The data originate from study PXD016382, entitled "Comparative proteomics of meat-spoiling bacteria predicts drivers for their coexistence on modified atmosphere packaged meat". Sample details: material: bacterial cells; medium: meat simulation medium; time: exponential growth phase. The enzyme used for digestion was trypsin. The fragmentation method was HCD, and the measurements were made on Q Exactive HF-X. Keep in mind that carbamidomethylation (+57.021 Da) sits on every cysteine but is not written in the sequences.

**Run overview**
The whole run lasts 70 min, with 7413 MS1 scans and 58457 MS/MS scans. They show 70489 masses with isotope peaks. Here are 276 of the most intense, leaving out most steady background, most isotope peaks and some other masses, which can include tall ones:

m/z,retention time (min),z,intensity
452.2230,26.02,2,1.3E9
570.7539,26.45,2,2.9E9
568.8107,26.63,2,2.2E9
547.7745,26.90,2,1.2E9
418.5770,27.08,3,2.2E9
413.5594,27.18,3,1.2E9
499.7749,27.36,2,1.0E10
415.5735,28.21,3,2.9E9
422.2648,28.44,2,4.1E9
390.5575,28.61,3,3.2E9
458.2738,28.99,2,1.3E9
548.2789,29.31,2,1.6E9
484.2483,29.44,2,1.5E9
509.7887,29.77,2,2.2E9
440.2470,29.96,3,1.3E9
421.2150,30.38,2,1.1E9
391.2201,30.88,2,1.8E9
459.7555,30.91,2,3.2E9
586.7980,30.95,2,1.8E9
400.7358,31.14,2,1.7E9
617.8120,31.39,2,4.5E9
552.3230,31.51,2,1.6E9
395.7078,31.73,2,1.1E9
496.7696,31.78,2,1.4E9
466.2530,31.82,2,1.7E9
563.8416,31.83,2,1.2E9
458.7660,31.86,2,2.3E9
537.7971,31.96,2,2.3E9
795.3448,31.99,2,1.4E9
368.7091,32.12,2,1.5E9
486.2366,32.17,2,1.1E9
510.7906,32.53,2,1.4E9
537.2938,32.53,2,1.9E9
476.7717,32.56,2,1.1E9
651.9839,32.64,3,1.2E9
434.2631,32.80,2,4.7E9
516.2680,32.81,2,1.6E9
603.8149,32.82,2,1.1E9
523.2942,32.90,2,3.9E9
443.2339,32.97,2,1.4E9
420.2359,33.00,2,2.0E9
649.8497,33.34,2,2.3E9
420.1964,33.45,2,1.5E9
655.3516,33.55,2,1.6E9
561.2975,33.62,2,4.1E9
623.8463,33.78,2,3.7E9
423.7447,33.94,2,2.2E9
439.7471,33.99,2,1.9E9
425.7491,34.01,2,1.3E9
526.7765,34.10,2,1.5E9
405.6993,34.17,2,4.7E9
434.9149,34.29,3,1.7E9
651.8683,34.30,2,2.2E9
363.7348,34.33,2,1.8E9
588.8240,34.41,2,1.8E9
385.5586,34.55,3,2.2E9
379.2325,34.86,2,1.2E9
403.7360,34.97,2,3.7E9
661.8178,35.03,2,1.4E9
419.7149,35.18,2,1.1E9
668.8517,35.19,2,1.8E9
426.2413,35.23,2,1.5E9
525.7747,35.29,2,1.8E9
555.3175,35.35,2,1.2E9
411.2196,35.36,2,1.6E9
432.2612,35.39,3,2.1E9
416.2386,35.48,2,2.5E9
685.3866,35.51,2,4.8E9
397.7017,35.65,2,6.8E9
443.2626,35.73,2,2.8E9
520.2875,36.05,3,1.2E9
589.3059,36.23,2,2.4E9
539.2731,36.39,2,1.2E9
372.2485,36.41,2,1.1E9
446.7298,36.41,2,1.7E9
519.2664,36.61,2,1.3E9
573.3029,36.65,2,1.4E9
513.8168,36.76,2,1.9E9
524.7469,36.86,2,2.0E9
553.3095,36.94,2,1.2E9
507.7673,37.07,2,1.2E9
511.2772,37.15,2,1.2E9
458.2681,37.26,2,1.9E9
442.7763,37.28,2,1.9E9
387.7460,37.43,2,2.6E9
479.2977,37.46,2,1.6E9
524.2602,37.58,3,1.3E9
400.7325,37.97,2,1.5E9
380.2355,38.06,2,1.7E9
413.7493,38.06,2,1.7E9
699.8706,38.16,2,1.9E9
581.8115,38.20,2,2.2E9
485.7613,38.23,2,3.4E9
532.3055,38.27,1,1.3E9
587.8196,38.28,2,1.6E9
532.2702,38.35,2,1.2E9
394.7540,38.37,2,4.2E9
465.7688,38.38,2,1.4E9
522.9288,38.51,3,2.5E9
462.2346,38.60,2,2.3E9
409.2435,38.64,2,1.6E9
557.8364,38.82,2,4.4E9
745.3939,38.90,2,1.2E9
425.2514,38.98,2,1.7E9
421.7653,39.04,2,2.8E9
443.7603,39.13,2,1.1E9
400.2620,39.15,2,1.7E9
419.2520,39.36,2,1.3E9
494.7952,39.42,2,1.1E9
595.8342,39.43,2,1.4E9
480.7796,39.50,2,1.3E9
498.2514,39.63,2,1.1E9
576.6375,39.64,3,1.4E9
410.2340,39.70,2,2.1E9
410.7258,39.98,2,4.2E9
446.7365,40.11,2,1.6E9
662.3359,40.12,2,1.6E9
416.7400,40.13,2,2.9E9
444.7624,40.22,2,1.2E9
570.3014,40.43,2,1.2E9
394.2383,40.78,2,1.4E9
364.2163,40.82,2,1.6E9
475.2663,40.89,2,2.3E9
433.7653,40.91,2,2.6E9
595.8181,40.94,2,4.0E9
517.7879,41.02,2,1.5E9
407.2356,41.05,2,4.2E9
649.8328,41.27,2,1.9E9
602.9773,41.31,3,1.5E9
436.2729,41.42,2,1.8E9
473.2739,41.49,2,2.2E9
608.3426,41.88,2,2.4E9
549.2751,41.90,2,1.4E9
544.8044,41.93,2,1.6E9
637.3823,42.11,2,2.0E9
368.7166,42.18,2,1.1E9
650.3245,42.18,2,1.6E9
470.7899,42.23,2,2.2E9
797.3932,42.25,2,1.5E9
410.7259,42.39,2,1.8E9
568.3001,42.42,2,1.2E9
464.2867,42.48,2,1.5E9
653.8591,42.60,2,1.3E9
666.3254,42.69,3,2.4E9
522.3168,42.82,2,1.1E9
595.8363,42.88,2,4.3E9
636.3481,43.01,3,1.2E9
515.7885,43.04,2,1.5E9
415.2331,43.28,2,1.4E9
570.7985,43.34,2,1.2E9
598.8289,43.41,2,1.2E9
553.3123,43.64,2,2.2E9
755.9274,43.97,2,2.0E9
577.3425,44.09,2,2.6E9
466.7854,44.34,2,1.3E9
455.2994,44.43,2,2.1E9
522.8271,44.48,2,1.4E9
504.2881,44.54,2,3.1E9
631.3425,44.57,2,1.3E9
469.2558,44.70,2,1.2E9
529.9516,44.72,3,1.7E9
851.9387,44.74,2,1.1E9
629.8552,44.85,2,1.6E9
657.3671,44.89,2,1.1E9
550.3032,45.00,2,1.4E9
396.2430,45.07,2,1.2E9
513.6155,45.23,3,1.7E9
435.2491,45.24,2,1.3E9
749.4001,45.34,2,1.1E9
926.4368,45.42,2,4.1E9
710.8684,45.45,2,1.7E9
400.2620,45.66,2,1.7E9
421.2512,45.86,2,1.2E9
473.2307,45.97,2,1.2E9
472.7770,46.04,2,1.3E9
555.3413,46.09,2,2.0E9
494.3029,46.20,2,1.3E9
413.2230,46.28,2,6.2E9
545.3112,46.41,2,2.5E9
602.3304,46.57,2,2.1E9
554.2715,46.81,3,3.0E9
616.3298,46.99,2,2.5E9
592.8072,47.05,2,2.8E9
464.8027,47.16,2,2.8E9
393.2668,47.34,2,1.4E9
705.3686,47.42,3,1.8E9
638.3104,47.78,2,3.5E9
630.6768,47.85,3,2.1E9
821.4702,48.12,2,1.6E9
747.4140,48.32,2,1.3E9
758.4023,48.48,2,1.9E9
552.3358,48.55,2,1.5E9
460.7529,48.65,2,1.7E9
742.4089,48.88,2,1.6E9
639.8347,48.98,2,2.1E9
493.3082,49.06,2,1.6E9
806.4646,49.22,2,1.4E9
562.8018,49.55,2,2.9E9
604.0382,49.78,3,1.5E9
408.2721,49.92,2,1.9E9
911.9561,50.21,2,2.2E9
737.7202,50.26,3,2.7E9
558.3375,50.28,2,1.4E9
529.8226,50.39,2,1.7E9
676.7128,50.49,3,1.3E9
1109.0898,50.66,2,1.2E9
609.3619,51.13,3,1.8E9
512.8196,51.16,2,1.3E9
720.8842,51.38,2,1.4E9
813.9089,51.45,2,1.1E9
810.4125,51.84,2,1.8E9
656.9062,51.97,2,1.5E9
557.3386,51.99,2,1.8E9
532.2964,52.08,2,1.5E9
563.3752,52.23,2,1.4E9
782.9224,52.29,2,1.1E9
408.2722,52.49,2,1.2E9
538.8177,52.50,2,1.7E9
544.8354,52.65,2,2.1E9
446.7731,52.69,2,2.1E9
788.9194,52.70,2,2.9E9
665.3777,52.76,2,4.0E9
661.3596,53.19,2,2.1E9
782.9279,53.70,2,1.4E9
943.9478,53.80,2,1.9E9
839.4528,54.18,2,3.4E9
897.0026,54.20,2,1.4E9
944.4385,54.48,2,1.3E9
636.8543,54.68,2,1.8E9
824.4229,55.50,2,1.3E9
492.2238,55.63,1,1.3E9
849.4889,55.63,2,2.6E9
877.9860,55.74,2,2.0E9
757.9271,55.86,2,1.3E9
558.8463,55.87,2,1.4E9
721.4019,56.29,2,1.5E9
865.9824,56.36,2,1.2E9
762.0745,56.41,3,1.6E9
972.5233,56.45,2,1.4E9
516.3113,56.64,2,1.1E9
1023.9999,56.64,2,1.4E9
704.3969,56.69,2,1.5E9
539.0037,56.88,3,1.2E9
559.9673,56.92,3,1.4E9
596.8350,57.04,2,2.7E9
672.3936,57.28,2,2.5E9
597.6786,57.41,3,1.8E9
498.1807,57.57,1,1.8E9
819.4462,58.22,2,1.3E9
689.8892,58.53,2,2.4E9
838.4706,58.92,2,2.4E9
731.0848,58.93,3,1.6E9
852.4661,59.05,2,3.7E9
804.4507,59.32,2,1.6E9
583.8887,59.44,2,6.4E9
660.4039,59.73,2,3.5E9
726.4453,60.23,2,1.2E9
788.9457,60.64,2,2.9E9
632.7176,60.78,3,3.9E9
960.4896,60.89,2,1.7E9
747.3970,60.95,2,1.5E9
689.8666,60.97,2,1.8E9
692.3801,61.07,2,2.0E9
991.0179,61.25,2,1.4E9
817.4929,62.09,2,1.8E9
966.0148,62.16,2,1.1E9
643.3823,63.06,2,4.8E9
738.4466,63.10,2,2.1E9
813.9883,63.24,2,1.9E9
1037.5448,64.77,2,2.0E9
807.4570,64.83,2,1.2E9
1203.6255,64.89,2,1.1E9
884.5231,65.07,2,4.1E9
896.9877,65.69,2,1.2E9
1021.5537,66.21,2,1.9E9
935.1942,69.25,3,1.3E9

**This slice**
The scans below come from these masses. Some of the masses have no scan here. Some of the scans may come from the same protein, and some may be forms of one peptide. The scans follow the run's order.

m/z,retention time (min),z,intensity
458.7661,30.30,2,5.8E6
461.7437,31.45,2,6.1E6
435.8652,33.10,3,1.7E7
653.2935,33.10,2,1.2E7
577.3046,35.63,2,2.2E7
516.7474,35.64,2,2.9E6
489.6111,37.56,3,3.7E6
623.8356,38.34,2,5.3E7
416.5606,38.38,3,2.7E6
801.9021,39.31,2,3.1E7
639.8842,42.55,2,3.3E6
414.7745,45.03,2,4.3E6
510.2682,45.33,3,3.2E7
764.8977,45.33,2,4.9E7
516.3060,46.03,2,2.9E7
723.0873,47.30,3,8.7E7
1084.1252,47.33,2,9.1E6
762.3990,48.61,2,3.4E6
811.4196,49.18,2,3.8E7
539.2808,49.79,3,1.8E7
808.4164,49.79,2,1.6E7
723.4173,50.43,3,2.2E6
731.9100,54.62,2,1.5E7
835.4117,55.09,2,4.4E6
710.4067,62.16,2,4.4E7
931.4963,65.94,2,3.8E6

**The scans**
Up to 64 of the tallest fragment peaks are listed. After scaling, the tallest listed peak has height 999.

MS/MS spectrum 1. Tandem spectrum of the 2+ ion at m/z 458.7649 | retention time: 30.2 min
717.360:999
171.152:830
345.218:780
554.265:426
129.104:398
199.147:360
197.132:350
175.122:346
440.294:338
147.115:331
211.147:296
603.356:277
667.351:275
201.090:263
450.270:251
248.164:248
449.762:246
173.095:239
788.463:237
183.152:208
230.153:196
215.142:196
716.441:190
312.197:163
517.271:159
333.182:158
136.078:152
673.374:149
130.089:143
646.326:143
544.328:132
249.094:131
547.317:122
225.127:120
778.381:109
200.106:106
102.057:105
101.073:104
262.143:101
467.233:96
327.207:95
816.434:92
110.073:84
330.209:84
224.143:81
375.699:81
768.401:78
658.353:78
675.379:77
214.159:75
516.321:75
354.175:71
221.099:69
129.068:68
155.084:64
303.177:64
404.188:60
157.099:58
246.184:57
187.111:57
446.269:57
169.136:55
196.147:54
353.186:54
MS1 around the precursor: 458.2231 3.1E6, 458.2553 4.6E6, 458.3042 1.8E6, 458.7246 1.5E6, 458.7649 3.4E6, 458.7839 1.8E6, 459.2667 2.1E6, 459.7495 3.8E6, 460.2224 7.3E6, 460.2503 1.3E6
Potential peptides:
- QLQTIADK (0.99)
Source protein: MurR/RpiR family transcriptional regulator (CNY62_06670, A0A1D2LF25)
Ions assigned: a1 101.073, y1-H2O 129.104, y1-NH3 130.089, y1 147.115, a2 214.159, b2-H2O 224.143, b2-NH3 225.127, y2 262.143, y3 333.182, b3-NH3 353.186, y4 446.269, parent-H2O++ 449.762, y5 547.317, y6-NH3 658.353, y6 675.379, y7 788.463
Looks chimeric with: M[Oxidation]TLSYER/2 at m/z 458.22, with y1 175.122, b2 249.094, y3 467.233, y4 554.265, y5 667.351, y6 768.401

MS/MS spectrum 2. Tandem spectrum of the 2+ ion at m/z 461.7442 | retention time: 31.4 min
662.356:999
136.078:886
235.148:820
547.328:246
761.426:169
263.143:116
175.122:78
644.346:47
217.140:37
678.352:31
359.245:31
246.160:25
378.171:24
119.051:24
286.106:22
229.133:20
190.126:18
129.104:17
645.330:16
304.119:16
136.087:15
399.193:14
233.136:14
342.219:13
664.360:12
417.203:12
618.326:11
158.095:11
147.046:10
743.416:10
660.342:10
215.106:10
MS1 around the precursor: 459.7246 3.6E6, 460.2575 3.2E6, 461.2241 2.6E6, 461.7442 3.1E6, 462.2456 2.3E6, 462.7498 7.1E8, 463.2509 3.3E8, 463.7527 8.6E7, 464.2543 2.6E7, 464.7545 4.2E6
Potential peptides: not identified

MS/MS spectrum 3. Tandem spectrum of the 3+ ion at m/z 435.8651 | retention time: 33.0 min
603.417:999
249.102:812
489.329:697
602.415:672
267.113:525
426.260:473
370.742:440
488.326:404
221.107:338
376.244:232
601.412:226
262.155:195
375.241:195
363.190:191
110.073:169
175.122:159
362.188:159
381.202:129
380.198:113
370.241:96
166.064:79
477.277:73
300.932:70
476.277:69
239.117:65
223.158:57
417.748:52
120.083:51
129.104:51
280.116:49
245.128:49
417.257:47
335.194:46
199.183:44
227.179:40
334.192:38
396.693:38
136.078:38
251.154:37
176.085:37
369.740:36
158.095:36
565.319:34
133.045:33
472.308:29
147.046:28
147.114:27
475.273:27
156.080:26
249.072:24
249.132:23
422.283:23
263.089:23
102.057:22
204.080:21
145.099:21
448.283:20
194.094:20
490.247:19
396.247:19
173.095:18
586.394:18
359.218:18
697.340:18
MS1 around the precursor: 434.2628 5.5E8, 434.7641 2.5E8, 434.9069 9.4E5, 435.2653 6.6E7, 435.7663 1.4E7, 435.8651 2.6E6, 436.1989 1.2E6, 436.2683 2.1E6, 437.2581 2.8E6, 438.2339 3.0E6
Potential peptides:
- CFATECDFKK (0.85)
Source protein: DUF1846 domain-containing protein (BTBSAS_50129, A0A1D2LNM7)
Ions assigned: imm F 120.083, a1 133.045, y1 147.114, a2 280.116, y3 422.283, y5 697.340

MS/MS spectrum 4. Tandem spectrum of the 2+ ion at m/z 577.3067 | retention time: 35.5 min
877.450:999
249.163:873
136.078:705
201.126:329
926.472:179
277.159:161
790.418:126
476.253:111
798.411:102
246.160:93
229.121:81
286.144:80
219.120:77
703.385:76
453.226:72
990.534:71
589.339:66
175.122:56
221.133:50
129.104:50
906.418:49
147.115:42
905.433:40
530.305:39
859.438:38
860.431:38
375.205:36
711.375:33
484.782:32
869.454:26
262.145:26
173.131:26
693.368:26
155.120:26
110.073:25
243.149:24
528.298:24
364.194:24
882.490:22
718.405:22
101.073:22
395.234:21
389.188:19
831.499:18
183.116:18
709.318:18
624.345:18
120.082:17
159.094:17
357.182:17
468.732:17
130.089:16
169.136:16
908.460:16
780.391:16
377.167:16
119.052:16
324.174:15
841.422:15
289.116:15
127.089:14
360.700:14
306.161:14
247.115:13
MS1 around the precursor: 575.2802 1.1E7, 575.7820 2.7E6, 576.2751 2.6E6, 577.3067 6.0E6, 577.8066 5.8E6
Potential peptides:
- YISSNLTEAR (0.99)
Source protein: 5-bromo-4-chloroindolyl phosphate hydrolysis protein (BTBSAS_110110, A0A291BZH7)
Ions assigned: imm Y 136.078, int. IS-CO 173.131, y1 175.122, int. IS-H2O 183.116, int. IS 201.126, y2 246.160, a2 249.163, b2 277.159, int. SSN 289.116, b3 364.194, y3 375.205, y4 476.253, y5 589.339, y6 703.385, y7 790.418, y8-H2O 859.438, y8-NH3 860.431, y8 877.450, y9 990.534

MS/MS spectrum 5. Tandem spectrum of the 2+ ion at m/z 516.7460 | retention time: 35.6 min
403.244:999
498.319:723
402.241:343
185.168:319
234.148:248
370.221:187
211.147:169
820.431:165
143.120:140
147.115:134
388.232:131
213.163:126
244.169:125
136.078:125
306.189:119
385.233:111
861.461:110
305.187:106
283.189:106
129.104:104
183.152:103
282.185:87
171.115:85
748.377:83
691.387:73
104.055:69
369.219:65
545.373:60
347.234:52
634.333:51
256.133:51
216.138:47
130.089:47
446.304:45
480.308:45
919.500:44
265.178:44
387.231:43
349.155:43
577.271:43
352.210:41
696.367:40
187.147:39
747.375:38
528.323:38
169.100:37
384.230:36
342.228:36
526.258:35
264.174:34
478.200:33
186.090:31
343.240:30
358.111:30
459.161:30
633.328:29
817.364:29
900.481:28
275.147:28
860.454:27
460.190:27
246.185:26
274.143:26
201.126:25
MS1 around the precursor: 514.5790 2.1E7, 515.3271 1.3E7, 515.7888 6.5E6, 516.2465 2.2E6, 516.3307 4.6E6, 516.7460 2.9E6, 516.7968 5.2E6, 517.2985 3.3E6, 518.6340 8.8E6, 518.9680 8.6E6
Potential peptides:
- GDYGITYDK as its M+1 isotope (0.40)
Source protein: DUF1846 domain-containing protein (BTBSAS_50129, A0A1D2LNM7), if the peptide is right
Ions assigned: y1-NH3 130.089, imm Y 136.078, y1 147.115, y4 526.258, y6 696.367

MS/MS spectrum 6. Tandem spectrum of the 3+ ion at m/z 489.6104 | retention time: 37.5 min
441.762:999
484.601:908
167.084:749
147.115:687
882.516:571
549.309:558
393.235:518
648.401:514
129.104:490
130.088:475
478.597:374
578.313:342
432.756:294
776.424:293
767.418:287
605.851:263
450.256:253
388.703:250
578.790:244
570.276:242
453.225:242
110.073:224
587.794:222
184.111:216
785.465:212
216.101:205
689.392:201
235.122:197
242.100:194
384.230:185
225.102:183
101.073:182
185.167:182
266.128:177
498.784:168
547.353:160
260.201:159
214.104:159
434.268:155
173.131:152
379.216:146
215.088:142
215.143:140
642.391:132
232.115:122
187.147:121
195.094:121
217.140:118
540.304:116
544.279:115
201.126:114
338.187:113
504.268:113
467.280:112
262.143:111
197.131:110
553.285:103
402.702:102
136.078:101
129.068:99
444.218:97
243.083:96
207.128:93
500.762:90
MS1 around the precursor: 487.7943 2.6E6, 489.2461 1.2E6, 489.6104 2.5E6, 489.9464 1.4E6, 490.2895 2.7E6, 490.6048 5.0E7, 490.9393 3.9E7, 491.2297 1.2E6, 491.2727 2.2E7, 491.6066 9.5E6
Potential peptides:
- GHAIAQLSTQEIAK (0.99)
Source protein: MurR/RpiR family transcriptional regulator (CNY62_06670, A0A1D2LF25)
Ions assigned: imm Q 101.073, imm H 110.073, y1-H2O 129.104, y1-NH3 130.088, y1 147.115, y2-NH3 201.126, b3 266.128, b4 379.216, b5 450.256, b10++ 504.268, b6 578.313, y6 689.392, y7 776.424
Looks chimeric with: QMITNPHTISSIK/3 at m/z 490.61, with y2 260.201, y4 434.268, y5 547.353, y6 648.401, y7 785.465, y8 882.516

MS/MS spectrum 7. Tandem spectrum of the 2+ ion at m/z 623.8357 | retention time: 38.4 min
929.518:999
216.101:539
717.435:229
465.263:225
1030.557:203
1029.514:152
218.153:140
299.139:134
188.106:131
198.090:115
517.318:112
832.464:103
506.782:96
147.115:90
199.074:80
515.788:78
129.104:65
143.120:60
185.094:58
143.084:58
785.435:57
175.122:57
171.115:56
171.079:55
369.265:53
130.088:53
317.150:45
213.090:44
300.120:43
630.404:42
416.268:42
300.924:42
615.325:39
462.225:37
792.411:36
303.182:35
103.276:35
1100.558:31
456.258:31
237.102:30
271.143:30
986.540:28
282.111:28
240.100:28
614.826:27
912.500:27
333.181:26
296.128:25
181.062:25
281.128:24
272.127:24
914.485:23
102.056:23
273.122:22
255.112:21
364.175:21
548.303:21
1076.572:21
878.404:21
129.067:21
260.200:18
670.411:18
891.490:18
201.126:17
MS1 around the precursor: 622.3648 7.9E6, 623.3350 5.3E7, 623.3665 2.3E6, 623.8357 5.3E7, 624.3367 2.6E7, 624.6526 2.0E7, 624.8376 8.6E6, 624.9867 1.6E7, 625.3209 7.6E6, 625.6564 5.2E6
Potential peptides:
- RVLPGFDEDAK (0.90)
Source protein: DUF1846 domain-containing protein (BTBSAS_50129, A0A1D2LNM7)
Ions assigned: imm E 102.056, y1-H2O 129.104, y1-NH3 130.088, y1 147.115, y2-NH3 201.126, y2 218.153, y3 333.181, b3 369.265, y4 462.225, parent-H2O++ 614.826, parent-NH3++ 615.325, b6 670.411, b7 785.435, y8 878.404, b8 914.485, b9 1029.514, b10 1100.558
Looks chimeric with: NTTPDSLTLQR/2 at m/z 623.33, with y1 175.122, b2 216.101, y2 303.182, b3 317.150, y3 416.268, y4 517.318, y5 630.404, y6 717.435, y7 832.464, y8 929.518

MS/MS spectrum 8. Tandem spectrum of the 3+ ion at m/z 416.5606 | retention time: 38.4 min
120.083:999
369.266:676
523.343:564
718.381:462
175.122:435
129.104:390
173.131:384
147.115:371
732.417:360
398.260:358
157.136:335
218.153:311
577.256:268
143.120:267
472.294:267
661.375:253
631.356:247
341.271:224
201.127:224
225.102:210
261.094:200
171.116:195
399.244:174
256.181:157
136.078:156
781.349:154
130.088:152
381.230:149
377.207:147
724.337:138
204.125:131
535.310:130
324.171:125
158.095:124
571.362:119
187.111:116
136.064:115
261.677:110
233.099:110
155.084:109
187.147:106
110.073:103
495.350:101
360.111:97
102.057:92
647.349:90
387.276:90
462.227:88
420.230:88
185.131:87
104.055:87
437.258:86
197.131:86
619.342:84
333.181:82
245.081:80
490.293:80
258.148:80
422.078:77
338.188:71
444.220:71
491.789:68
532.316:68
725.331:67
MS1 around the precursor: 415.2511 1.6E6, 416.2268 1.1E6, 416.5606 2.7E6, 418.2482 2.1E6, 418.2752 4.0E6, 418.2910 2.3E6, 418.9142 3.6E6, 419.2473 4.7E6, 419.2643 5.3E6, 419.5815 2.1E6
Potential peptides:
- RVLPGFDEDAK as its M+1 isotope (0.99)
Source protein: DUF1846 domain-containing protein (BTBSAS_50129, A0A1D2LNM7)
Ions assigned: imm E 102.057, imm F 120.083, y1-H2O 129.104, y1-NH3 130.088, y1 147.115, y2-NH3 201.127, y2 218.153, b2 256.181, y3 333.181, a3 341.271, int. DED 360.111, b3 369.266, y4-H2O 444.220, y4 462.227, a5 495.350, b5 523.343, y5 577.256, y7 781.349

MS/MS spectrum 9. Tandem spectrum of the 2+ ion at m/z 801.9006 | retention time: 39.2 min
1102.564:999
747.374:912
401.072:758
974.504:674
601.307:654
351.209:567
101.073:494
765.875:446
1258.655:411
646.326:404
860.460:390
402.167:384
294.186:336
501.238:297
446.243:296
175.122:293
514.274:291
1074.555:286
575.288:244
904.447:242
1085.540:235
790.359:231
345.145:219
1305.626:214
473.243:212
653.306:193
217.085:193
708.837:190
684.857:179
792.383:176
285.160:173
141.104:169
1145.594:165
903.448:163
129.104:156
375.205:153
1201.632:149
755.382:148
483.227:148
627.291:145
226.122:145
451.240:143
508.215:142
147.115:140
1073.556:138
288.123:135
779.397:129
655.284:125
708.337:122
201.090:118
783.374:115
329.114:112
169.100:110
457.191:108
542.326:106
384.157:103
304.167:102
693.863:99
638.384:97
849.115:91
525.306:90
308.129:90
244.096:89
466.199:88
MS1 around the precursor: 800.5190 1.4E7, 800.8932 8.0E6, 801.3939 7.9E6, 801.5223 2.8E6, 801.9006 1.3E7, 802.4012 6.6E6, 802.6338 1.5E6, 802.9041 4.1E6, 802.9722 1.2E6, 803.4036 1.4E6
Potential peptides:
- TDQGVQNLTAEAAER (0.99)
Source protein: Catalase (CNY62_08545, A0A1D2LC32)
Ions assigned: imm Q 101.073, y1 175.122, int. AE 201.090, b2 217.085, int. DQ 244.096, int. QGV 285.160, y2 304.167, b3 345.145, y3 375.205, b4-H2O 384.157, b4 402.167, y4 446.243, a5 473.243, b5-H2O 483.227, b5 501.238, y5 575.288, y6 646.326, y13-H2O++ 684.857, y13++ 693.863, y7 747.374, y8 860.460, y9 974.504, y10-NH3 1085.540, y10 1102.564, y11 1201.632, y12 1258.655

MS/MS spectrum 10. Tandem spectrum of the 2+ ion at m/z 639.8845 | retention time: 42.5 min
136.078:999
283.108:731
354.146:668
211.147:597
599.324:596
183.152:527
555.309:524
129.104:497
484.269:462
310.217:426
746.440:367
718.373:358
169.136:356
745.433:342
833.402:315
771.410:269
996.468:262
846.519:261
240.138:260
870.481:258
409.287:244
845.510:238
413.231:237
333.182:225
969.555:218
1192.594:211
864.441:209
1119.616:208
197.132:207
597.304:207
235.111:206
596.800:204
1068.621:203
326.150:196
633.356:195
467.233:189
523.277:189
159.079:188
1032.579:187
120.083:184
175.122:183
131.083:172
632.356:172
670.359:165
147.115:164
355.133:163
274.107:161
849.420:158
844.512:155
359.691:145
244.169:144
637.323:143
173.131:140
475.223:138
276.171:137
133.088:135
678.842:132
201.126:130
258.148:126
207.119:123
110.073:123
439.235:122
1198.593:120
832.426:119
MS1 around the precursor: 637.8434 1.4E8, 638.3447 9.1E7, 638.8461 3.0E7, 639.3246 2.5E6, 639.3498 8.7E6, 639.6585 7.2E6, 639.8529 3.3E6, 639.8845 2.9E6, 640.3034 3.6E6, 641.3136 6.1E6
Potential peptides:
- PIVVVTAPGPGSGK (0.99)
Source protein: DUF1846 domain-containing protein (BTBSAS_50129, A0A1D2LNM7)
Ions assigned: y1-H2O 129.104, y1 147.115, a2 183.152, b2 211.147, b3 310.217, b4 409.287, y7 599.324, y8 670.359, y9 771.410, y10 870.481, y11 969.555, y12 1068.621

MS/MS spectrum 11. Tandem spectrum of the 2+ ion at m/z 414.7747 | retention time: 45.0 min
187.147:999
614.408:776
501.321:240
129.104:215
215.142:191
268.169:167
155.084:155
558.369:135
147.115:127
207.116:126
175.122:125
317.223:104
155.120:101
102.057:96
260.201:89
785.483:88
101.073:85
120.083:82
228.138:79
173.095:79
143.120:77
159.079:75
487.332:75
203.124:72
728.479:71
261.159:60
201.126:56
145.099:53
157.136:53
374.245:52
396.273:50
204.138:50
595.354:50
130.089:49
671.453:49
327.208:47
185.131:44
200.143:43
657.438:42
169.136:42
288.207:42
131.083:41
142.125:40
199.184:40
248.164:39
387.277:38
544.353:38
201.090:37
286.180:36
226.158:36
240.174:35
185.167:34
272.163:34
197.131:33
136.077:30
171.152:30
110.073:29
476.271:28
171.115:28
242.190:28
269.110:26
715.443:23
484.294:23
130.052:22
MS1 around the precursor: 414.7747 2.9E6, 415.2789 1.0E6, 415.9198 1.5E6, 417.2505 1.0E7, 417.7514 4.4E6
Potential peptides:
- TIINVIR (0.99)
Source protein: 5-bromo-4-chloroindolyl phosphate hydrolysis protein (BTBSAS_110110, A0A291BZH7)
Ions assigned: y1 175.122, a2 187.147, b2-H2O 197.131, int. IN-CO 200.143, b2 215.142, int. IN 228.138, y2 288.207, int. INV 327.208, y3 387.277, y4-NH3 484.294, y4 501.321, y5 614.408
Looks chimeric with: TGLALLNK/2 at m/z 415.27, with y1 147.115, b2 159.079, y2 261.159, b3 272.163, y3 374.245, y4 487.332, y5 558.369, y6 671.453, y7 728.479

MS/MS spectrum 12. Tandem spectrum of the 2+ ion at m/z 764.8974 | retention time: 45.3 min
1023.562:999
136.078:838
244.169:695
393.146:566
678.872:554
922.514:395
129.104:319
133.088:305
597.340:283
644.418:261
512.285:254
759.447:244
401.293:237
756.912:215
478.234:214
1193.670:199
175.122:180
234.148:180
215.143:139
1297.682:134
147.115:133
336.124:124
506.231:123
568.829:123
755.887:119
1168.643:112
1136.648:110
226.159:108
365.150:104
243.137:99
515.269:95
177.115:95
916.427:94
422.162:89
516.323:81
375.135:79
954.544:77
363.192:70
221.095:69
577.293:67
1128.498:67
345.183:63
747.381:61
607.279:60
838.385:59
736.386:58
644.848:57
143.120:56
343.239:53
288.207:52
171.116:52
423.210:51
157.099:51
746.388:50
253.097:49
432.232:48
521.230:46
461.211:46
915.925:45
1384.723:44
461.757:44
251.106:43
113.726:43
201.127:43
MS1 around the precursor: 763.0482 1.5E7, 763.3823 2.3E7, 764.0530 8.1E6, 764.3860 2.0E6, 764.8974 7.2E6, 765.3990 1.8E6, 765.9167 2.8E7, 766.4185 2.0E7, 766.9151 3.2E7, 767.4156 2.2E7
Potential peptides:
- GDYGITYDKDILR (0.99)
Source protein: DUF1846 domain-containing protein (BTBSAS_50129, A0A1D2LNM7)
Ions assigned: imm Y 136.078, int. GI-CO 143.120, int. GI 171.116, y1 175.122, int. IT 215.143, int. YG 221.095, y2 288.207, b3 336.124, a4 365.150, b4-H2O 375.135, b4 393.146, y3 401.293, y7++ 461.757, a5 478.234, b5 506.231, y8++ 512.285, y4 516.323, y9++ 568.829, y10++ 597.340, b6 607.279, y5 644.418, y11++ 678.872, y12++ 736.386, parent-H2O++ 755.887, y6 759.447, y7 922.514, y8 1023.562, b10 1128.498, y9 1136.648, y10 1193.670

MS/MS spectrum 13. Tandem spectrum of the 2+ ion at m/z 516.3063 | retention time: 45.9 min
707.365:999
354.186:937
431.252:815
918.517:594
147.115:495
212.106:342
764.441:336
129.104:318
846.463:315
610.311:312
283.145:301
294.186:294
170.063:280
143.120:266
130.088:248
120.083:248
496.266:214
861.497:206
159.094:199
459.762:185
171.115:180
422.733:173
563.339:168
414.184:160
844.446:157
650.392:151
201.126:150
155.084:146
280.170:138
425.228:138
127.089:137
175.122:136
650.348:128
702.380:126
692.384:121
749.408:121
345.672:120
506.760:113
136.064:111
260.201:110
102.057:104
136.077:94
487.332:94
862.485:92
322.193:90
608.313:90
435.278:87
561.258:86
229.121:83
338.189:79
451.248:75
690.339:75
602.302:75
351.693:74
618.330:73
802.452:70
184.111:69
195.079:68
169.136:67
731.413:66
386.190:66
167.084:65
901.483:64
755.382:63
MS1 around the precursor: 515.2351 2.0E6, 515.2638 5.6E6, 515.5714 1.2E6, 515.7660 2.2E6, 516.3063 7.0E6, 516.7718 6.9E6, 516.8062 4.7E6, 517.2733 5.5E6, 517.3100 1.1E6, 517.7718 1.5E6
Potential peptides:
- IGPNYNLLK (0.99)
Source protein: Catalase (CNY62_08545, A0A1D2LC32)
Ions assigned: y1-H2O 129.104, y1-NH3 130.088, imm Y 136.077, a2 143.120, y1 147.115, b2 171.115, y2 260.201, y7++ 431.252, y8-NH3++ 451.248, y8++ 459.762, y4 487.332, int. PNYNL 602.302, y5 650.392, b7-NH3 755.382, y6 764.441, y7 861.497, y8-NH3 901.483, y8 918.517

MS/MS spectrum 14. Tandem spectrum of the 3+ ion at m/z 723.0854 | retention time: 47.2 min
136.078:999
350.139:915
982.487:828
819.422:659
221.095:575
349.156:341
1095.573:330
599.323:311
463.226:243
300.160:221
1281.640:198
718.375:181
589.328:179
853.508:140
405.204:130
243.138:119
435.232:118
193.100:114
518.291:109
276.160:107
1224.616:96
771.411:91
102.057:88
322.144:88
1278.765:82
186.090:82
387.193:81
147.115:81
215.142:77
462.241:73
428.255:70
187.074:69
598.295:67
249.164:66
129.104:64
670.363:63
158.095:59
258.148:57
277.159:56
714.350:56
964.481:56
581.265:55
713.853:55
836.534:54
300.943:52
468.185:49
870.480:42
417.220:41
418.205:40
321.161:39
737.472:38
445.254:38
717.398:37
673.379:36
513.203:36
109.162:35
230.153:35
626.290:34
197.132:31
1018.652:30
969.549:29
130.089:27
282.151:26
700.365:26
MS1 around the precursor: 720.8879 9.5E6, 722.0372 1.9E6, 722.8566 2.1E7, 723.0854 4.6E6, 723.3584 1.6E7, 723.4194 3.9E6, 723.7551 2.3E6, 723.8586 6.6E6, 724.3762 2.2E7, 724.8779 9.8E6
Relative to scan 10, this peptide measures about 888.48 Da heavier. Shared peaks include that scan's y1, y7, y8, y9, y10 and y11.
Potential peptides:
- NAYIPTTKPIVVVTAPGPGSGK (0.90)
Source protein: DUF1846 domain-containing protein (BTBSAS_50129, A0A1D2LNM7)
Ions assigned: y1-H2O 129.104, y1-NH3 130.089, imm Y 136.078, y1 147.115, a2 158.095, b2 186.090, int. PTT-H2O 282.151, int. PTT 300.160, a3 321.161, b3 349.156, int. PTTK 428.255, int. AYIP 445.254, b4 462.241, y7 599.323, y8 670.363, y9 771.411, y18++ 853.508, y10 870.480, y11 969.549, y14 1278.765
Looks chimeric with: YGELYTEALEEK/2 at m/z 722.86, with b2 221.095, y2 276.160, b3 350.139, y3 405.204, b4 463.226, y4 518.291, y5 589.328, b5 626.290, y6 718.375, y7 819.422, y8 982.487, y9 1095.573, y10 1224.616, y11 1281.640

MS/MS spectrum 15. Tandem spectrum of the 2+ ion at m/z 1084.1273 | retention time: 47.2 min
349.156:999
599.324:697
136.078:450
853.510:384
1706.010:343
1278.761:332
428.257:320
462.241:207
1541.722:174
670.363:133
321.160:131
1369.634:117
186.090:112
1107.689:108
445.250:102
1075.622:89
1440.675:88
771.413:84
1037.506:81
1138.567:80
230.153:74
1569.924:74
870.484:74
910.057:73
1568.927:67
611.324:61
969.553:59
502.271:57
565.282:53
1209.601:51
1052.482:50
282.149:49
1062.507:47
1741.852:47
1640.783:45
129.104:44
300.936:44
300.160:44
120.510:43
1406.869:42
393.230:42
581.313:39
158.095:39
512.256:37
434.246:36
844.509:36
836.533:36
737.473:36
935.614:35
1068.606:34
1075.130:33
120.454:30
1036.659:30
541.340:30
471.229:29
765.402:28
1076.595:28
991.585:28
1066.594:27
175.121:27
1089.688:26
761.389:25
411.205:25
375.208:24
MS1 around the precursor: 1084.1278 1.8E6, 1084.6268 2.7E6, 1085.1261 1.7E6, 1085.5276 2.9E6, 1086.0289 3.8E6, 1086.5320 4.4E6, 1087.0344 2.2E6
The same neutral mass as scan 14, in a different charge state and at about the same time. Shared peaks include that scan's b4, y7, y8, y9, y10, y11, y14 and y18++.
Potential peptides:
- NAYIPTTKPIVVVTAPGPGSGK (0.99)
Source protein: DUF1846 domain-containing protein (BTBSAS_50129, A0A1D2LNM7)
Ions assigned: y1-H2O 129.104, imm Y 136.078, a2 158.095, b2 186.090, int. TK 230.153, int. PTT-H2O 282.149, int. PTT 300.160, a3 321.160, b3 349.156, int. PTTK 428.257, a4 434.246, y5 445.250, b4 462.241, y6 502.271, y7-H2O 581.313, y7 599.324, y8 670.363, b7 761.389, y9 771.413, y18-H2O++ 844.509, y18++ 853.510, y10 870.484, y19++ 910.057, y11 969.553, y20++ 991.585, parent-H2O++ 1075.130, parent-NH3++ 1075.622, y14 1278.761, y15 1406.869, b15 1568.927, b15 iso1 1569.924, y18 1706.010

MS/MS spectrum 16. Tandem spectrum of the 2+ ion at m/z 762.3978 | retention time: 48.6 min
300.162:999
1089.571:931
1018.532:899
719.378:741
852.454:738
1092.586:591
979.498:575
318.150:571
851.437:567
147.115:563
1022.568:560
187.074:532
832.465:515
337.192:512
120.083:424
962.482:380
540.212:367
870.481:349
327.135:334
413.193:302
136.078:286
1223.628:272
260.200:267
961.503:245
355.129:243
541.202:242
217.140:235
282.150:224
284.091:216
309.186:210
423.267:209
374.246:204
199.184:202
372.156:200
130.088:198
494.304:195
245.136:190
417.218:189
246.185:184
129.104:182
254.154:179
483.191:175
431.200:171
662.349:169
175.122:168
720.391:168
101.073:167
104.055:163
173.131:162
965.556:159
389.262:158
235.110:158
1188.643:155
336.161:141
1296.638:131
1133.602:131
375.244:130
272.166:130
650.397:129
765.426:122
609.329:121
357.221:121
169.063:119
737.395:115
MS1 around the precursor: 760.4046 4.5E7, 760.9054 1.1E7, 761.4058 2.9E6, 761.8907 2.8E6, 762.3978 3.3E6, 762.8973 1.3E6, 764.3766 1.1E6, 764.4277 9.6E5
Potential peptides:
- FSTVAGELGSADTLR (0.99)
Source protein: Catalase (CNY62_08545, A0A1D2LC32)
Ions assigned: imm F 120.083, y1 175.122, b2 235.110, int. TVA-H2O 254.154, int. TVA 272.166, b3-H2O 318.150, b3 336.161, y3 389.262, b4-H2O 417.218, y6 662.349, y7 719.378, y8 832.465, y9 961.503, y10 1018.532, y11 1089.571, y12 1188.643
Looks chimeric with: EGLMLQNQDAYLK/2 at m/z 761.89, with y1 147.115, b2 187.074, y2 260.200, b3 300.162, y3 423.267, b4 431.200, y4 494.304, y5 609.329, y6 737.395, y7 851.437, y8 979.498, y9 1092.586, y10 1223.628

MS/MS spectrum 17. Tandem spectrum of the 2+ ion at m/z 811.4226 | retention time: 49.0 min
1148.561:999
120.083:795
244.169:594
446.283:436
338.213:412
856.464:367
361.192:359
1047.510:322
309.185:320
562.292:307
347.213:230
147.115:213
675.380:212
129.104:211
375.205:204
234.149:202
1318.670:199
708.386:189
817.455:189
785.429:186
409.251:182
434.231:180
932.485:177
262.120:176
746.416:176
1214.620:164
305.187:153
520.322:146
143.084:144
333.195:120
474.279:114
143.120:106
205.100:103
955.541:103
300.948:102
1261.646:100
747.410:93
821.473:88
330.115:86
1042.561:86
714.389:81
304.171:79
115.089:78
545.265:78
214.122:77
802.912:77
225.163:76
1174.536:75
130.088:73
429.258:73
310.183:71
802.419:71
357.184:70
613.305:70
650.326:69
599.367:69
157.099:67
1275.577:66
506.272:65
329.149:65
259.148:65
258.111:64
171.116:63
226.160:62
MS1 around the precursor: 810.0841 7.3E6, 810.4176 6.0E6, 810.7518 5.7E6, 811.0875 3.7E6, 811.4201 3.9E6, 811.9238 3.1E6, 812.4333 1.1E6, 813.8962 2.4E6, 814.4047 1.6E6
Potential peptides:
- VGFGITDDAAIQEASK (0.99)
Source protein: DUF1846 domain-containing protein (BTBSAS_50129, A0A1D2LNM7)
Ions assigned: int. AA-CO 115.089, imm F 120.083, a2 129.104, y1-NH3 130.088, int. AA 143.084, int. GI-CO 143.120, y1 147.115, b2 157.099, int. GI 171.116, int. GF 205.100, y2 234.149, int. QE 258.111, b3 304.171, y3 305.187, int. QEA 329.149, a4 333.195, b4 361.192, int. GFGI 375.205, y4 434.231, a5 446.283, b5 474.279, y5-NH3 545.265, y5 562.292, y6 675.380, y7 746.416, parent-H2O++ 802.419, parent-NH3++ 802.912, y8 817.455, y9 932.485, y10 1047.510, y11 1148.561, y12 1261.646, y13 1318.670

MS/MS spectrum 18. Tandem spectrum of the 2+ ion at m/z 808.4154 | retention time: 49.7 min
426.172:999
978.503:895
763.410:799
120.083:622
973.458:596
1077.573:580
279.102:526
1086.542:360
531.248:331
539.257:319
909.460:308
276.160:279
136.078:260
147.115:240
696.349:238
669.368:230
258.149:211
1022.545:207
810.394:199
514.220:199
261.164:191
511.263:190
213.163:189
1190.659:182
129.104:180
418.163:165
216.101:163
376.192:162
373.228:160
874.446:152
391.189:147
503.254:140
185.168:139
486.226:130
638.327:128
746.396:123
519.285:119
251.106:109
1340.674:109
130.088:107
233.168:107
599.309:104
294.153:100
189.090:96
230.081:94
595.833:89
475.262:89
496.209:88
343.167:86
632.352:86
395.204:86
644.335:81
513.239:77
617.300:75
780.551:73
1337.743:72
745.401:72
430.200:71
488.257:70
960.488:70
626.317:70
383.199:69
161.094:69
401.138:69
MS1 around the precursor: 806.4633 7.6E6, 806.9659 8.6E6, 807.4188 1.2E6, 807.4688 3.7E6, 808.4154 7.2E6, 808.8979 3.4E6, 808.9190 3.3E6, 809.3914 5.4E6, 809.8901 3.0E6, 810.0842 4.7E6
Potential peptides:
- YDFLVSQPFKDEK (0.99)
Source protein: 5-bromo-4-chloroindolyl phosphate hydrolysis protein (BTBSAS_110110, A0A291BZH7)
Ions assigned: imm F 120.083, y1-H2O 129.104, y1-NH3 130.088, imm Y 136.078, y1 147.115, int. LV-CO 185.168, int. LV 213.163, int. SQ 216.101, int. FL-CO 233.168, a2 251.106, y2-H2O 258.149, int. FL 261.164, y2 276.160, b2 279.102, int. PFK 373.228, int. DFL 376.192, y3 391.189, b3 426.172, int. DFLV 475.262, int. PFKD 488.257, a4 511.263, y4 519.285, b4 539.257, y10++ 595.833, int. PFKDE 617.300, b5 638.327, y11++ 669.368, y6-H2O 745.401, y6 763.410, y7-NH3 874.446, y8-H2O 960.488, y8 978.503, y9 1077.573, y10 1190.659, b11 1340.674

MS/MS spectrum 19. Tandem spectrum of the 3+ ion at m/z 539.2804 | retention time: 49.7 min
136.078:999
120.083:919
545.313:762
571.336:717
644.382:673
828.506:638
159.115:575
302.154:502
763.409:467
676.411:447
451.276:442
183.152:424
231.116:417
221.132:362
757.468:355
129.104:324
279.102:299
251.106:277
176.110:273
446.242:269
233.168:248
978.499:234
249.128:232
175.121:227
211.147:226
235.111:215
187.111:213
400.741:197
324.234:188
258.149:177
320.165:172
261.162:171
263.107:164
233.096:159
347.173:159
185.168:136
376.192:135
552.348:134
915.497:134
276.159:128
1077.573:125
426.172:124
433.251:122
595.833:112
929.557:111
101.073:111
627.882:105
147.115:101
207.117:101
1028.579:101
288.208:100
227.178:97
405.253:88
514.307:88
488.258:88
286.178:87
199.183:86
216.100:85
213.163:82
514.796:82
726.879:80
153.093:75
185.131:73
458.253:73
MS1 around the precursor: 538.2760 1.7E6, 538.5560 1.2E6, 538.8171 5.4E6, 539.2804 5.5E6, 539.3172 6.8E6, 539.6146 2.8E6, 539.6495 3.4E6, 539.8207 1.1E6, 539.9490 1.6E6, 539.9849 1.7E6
Same neutral mass as scan 18, in a different charge state and at about the same time. Shared peaks include scan 18's b2, b3, y1, y2, y6, y8, y9 and y10++.
Potential peptides:
- YDFLVSQPFKDEK (0.99)
Source protein: 5-bromo-4-chloroindolyl phosphate hydrolysis protein (BTBSAS_110110, A0A291BZH7)
Ions assigned: imm Q 101.073, imm F 120.083, y1-H2O 129.104, imm Y 136.078, y1 147.115, a2 251.106, y2-H2O 258.149, y2 276.159, b2 279.102, int. DFL 376.192, b3 426.172, y7++ 446.242, int. PFKD 488.258, y10++ 595.833, y12++ 726.879, y6 763.409, y8 978.499, y9 1077.573
Looks chimeric with: FTALVVVGDR/2 at m/z 538.82, with y1 175.121, b2 249.128, b3 320.165, y3 347.173, b4 433.251, y5 545.313, y6 644.382, y7 757.468, y8 828.506, y9 929.557

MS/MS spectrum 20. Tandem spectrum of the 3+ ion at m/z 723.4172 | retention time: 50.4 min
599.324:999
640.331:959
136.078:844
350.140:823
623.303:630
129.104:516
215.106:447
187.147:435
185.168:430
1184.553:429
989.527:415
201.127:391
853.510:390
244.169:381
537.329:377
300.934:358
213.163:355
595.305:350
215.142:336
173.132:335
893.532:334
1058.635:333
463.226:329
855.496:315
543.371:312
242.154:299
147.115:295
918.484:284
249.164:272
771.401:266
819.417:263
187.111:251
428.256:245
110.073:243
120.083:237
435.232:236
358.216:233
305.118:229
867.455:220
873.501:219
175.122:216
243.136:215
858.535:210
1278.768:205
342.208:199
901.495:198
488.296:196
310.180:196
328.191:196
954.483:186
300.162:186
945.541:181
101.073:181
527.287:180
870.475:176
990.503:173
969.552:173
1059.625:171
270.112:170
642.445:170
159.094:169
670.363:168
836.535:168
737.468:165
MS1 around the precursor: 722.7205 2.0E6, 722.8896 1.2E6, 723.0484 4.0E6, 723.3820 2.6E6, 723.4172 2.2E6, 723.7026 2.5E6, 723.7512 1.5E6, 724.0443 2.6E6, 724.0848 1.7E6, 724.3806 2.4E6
Against scan 15, the neutral mass is about 0.99 Da heavier. Recurring here: that scan's y7, y8, y10, y11, y14 and y18++. Shifted by that mass: scan 15's b3 to 350.140, b4 to 463.226.
Potential peptides:
- N[Deamidated]AYIPTTKPIVVVTAPGPGSGK (0.90)
Source protein: DUF1846 domain-containing protein (BTBSAS_50129, A0A1D2LNM7)
Ions assigned: y1-H2O 129.104, imm Y 136.078, y1 147.115, y2-NH3 187.111, y7++ 300.162, b3 350.140, int. PTTK 428.256, a4 435.232, b4 463.226, y7 599.324, y8 670.363, y18++ 853.510, y10 870.475, y11 969.552, y14 1278.768

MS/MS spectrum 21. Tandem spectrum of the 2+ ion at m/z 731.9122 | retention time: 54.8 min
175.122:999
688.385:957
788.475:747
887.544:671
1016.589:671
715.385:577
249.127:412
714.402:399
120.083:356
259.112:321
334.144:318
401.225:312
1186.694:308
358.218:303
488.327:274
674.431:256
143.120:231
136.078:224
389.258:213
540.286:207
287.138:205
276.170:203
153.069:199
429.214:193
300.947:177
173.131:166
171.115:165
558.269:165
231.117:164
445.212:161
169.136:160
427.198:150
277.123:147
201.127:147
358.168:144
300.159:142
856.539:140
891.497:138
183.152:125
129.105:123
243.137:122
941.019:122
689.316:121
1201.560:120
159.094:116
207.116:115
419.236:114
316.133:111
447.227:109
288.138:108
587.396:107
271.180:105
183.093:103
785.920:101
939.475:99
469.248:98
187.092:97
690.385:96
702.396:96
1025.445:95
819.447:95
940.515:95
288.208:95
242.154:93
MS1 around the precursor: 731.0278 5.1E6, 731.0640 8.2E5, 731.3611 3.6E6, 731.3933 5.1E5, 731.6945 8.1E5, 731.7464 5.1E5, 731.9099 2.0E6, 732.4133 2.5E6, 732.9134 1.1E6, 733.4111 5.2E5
Potential peptides:
- EFGLEVNSVVITR (0.99)
Source protein: DUF1846 domain-containing protein (BTBSAS_50129, A0A1D2LNM7)
Ions assigned: imm F 120.083, int. GL-CO 143.120, int. GL 171.115, y1 175.122, int. LE 243.137, a2 249.127, b2-H2O 259.112, y2 276.170, b2 277.123, int. GLE 300.159, b3-H2O 316.133, b3 334.144, y3 389.258, a4 419.236, b4 447.227, y4 488.327, b5-H2O 558.269, y5 587.396, y6 674.431, y7 788.475, y8 887.544, y9 1016.589, y11 1186.694

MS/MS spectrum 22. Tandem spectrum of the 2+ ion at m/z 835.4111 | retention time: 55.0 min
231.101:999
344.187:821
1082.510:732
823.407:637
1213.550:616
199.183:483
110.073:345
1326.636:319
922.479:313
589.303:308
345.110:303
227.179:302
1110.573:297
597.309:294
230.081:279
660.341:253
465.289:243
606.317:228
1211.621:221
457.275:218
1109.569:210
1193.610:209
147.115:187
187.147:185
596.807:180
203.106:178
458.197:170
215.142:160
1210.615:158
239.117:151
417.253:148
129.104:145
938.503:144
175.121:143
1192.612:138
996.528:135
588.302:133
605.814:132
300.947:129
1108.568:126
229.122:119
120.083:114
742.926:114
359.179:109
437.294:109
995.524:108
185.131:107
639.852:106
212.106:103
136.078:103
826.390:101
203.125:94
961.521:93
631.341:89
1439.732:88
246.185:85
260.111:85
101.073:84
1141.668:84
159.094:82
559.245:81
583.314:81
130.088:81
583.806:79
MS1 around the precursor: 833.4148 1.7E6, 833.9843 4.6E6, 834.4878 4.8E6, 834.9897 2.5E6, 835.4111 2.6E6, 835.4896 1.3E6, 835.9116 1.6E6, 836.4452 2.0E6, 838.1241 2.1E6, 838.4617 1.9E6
Potential peptides:
- TEILMCVYAGDIER (0.99)
Source protein: DUF1846 domain-containing protein (BTBSAS_50129, A0A1D2LNM7)
Ions assigned: imm Y 136.078, y1 175.121, int. IL-CO 199.183, a2 203.106, int. IL 227.179, int. DI 229.122, b2 231.101, int. CV 260.111, b3 344.187, y3 417.253, b4 457.275, y5 589.303, y6 660.341, y7 823.407, y8 922.479, y9 1082.510, y10 1213.550, y11 1326.636, y12 1439.732

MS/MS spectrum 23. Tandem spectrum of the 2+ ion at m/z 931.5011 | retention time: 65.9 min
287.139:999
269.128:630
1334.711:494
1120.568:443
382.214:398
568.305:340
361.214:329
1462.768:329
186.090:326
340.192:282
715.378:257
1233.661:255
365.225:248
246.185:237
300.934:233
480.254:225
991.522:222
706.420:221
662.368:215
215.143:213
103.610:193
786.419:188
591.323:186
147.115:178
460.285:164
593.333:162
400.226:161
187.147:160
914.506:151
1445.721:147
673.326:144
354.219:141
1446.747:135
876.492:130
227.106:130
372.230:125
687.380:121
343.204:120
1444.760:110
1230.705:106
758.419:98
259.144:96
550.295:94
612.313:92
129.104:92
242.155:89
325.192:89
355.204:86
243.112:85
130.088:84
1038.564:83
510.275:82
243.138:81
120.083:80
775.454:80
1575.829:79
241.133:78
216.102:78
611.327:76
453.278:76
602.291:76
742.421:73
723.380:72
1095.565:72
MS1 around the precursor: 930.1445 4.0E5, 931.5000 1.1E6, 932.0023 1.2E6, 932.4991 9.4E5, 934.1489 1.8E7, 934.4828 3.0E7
Potential peptides:
- ANTIQTLEDTLAMVDVK (0.99)
Source protein: MurR/RpiR family transcriptional regulator (CNY62_06670, A0A1D2LF25)
Ions assigned: y1-H2O 129.104, y1-NH3 130.088, y1 147.115, b2 186.090, int. TI-CO 187.147, int. TI 215.143, int. NT 216.102, int. IQ 242.155, int. LE 243.138, y2 246.185, a3 259.144, b3-H2O 269.128, b3 287.139, y3-H2O 343.204, y3 361.214, a4 372.230, b4-H2O 382.214, b4 400.226, y4 460.285, b5-H2O 510.275, y5 591.323, b6-H2O 611.327, b6-NH3 612.313, y6 662.368, y13-NH3++ 723.380, b7 742.421, y7-NH3 758.419, y7 775.454, y8 876.492, y9 991.522, y10 1120.568, y11 1233.661, y12 1334.711, y13-H2O 1444.760, y13 1462.768

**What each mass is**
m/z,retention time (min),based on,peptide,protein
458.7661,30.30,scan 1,QLQTIADK,MurR/RpiR family transcriptional regulator (A0A1D2LF25)
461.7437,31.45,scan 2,no label,-
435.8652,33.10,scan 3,CFATECDFKK,DUF1846 domain-containing protein (A0A1D2LNM7)
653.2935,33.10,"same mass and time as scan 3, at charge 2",CFATECDFKK,DUF1846 domain-containing protein (A0A1D2LNM7)
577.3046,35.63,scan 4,YISSNLTEAR,5-bromo-4-chloroindolyl phosphate hydrolysis protein (A0A291BZH7)
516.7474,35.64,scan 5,GDYGITYDK as its M+1 isotope (only a guess),"DUF1846 domain-containing protein (A0A1D2LNM7), if the peptide is right"
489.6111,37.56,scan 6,GHAIAQLSTQEIAK,MurR/RpiR family transcriptional regulator (A0A1D2LF25)
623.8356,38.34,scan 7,RVLPGFDEDAK,DUF1846 domain-containing protein (A0A1D2LNM7)
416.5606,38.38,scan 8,RVLPGFDEDAK as its M+1 isotope,DUF1846 domain-containing protein (A0A1D2LNM7)
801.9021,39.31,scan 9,TDQGVQNLTAEAAER,Catalase (A0A1D2LC32)
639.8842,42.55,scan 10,PIVVVTAPGPGSGK,DUF1846 domain-containing protein (A0A1D2LNM7)
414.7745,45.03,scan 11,TIINVIR,5-bromo-4-chloroindolyl phosphate hydrolysis protein (A0A291BZH7)
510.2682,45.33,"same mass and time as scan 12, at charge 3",GDYGITYDKDILR,DUF1846 domain-containing protein (A0A1D2LNM7)
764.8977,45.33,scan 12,GDYGITYDKDILR,DUF1846 domain-containing protein (A0A1D2LNM7)
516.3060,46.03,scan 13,IGPNYNLLK,Catalase (A0A1D2LC32)
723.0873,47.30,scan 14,NAYIPTTKPIVVVTAPGPGSGK,DUF1846 domain-containing protein (A0A1D2LNM7)
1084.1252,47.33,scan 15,NAYIPTTKPIVVVTAPGPGSGK,DUF1846 domain-containing protein (A0A1D2LNM7)
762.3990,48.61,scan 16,FSTVAGELGSADTLR,Catalase (A0A1D2LC32)
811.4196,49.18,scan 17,VGFGITDDAAIQEASK,DUF1846 domain-containing protein (A0A1D2LNM7)
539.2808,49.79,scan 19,YDFLVSQPFKDEK,5-bromo-4-chloroindolyl phosphate hydrolysis protein (A0A291BZH7)
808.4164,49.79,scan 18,YDFLVSQPFKDEK,5-bromo-4-chloroindolyl phosphate hydrolysis protein (A0A291BZH7)
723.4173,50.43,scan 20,N[Deamidated]AYIPTTKPIVVVTAPGPGSGK,DUF1846 domain-containing protein (A0A1D2LNM7)
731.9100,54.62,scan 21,EFGLEVNSVVITR,DUF1846 domain-containing protein (A0A1D2LNM7)
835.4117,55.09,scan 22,TEILMCVYAGDIER,DUF1846 domain-containing protein (A0A1D2LNM7)
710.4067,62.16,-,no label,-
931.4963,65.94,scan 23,ANTIQTLEDTLAMVDVK,MurR/RpiR family transcriptional regulator (A0A1D2LF25)

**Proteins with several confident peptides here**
- Scans 1, 6 and 23: 3 peptides of MurR/RpiR family transcriptional regulator (CNY62_06670, A0A1D2LF25). These scans cover residues 31-44 and 102-126 of its 281 residues.
- Scans 3, 7, 8, 10, 12, 14, 15, 17, 20, 21 and 22: 8 peptides of DUF1846 domain-containing protein (BTBSAS_50129, A0A1D2LNM7). These scans cover residues 45-55, 66-79, 84-96, 103-115, 161-182, 286-301 and 308-317 of its 502 residues. Scan 5 may belong here too.
- Scans 4, 11, 18 and 19: 3 peptides of 5-bromo-4-chloroindolyl phosphate hydrolysis protein (BTBSAS_110110, A0A291BZH7). These scans cover residues 3-9, 72-81 and 145-157 of its 209 residues.
- Scans 9, 13 and 16: 3 peptides of Catalase (CNY62_08545, A0A1D2LC32). These scans cover residues 95-109, 220-234 and 348-356 of its 486 residues.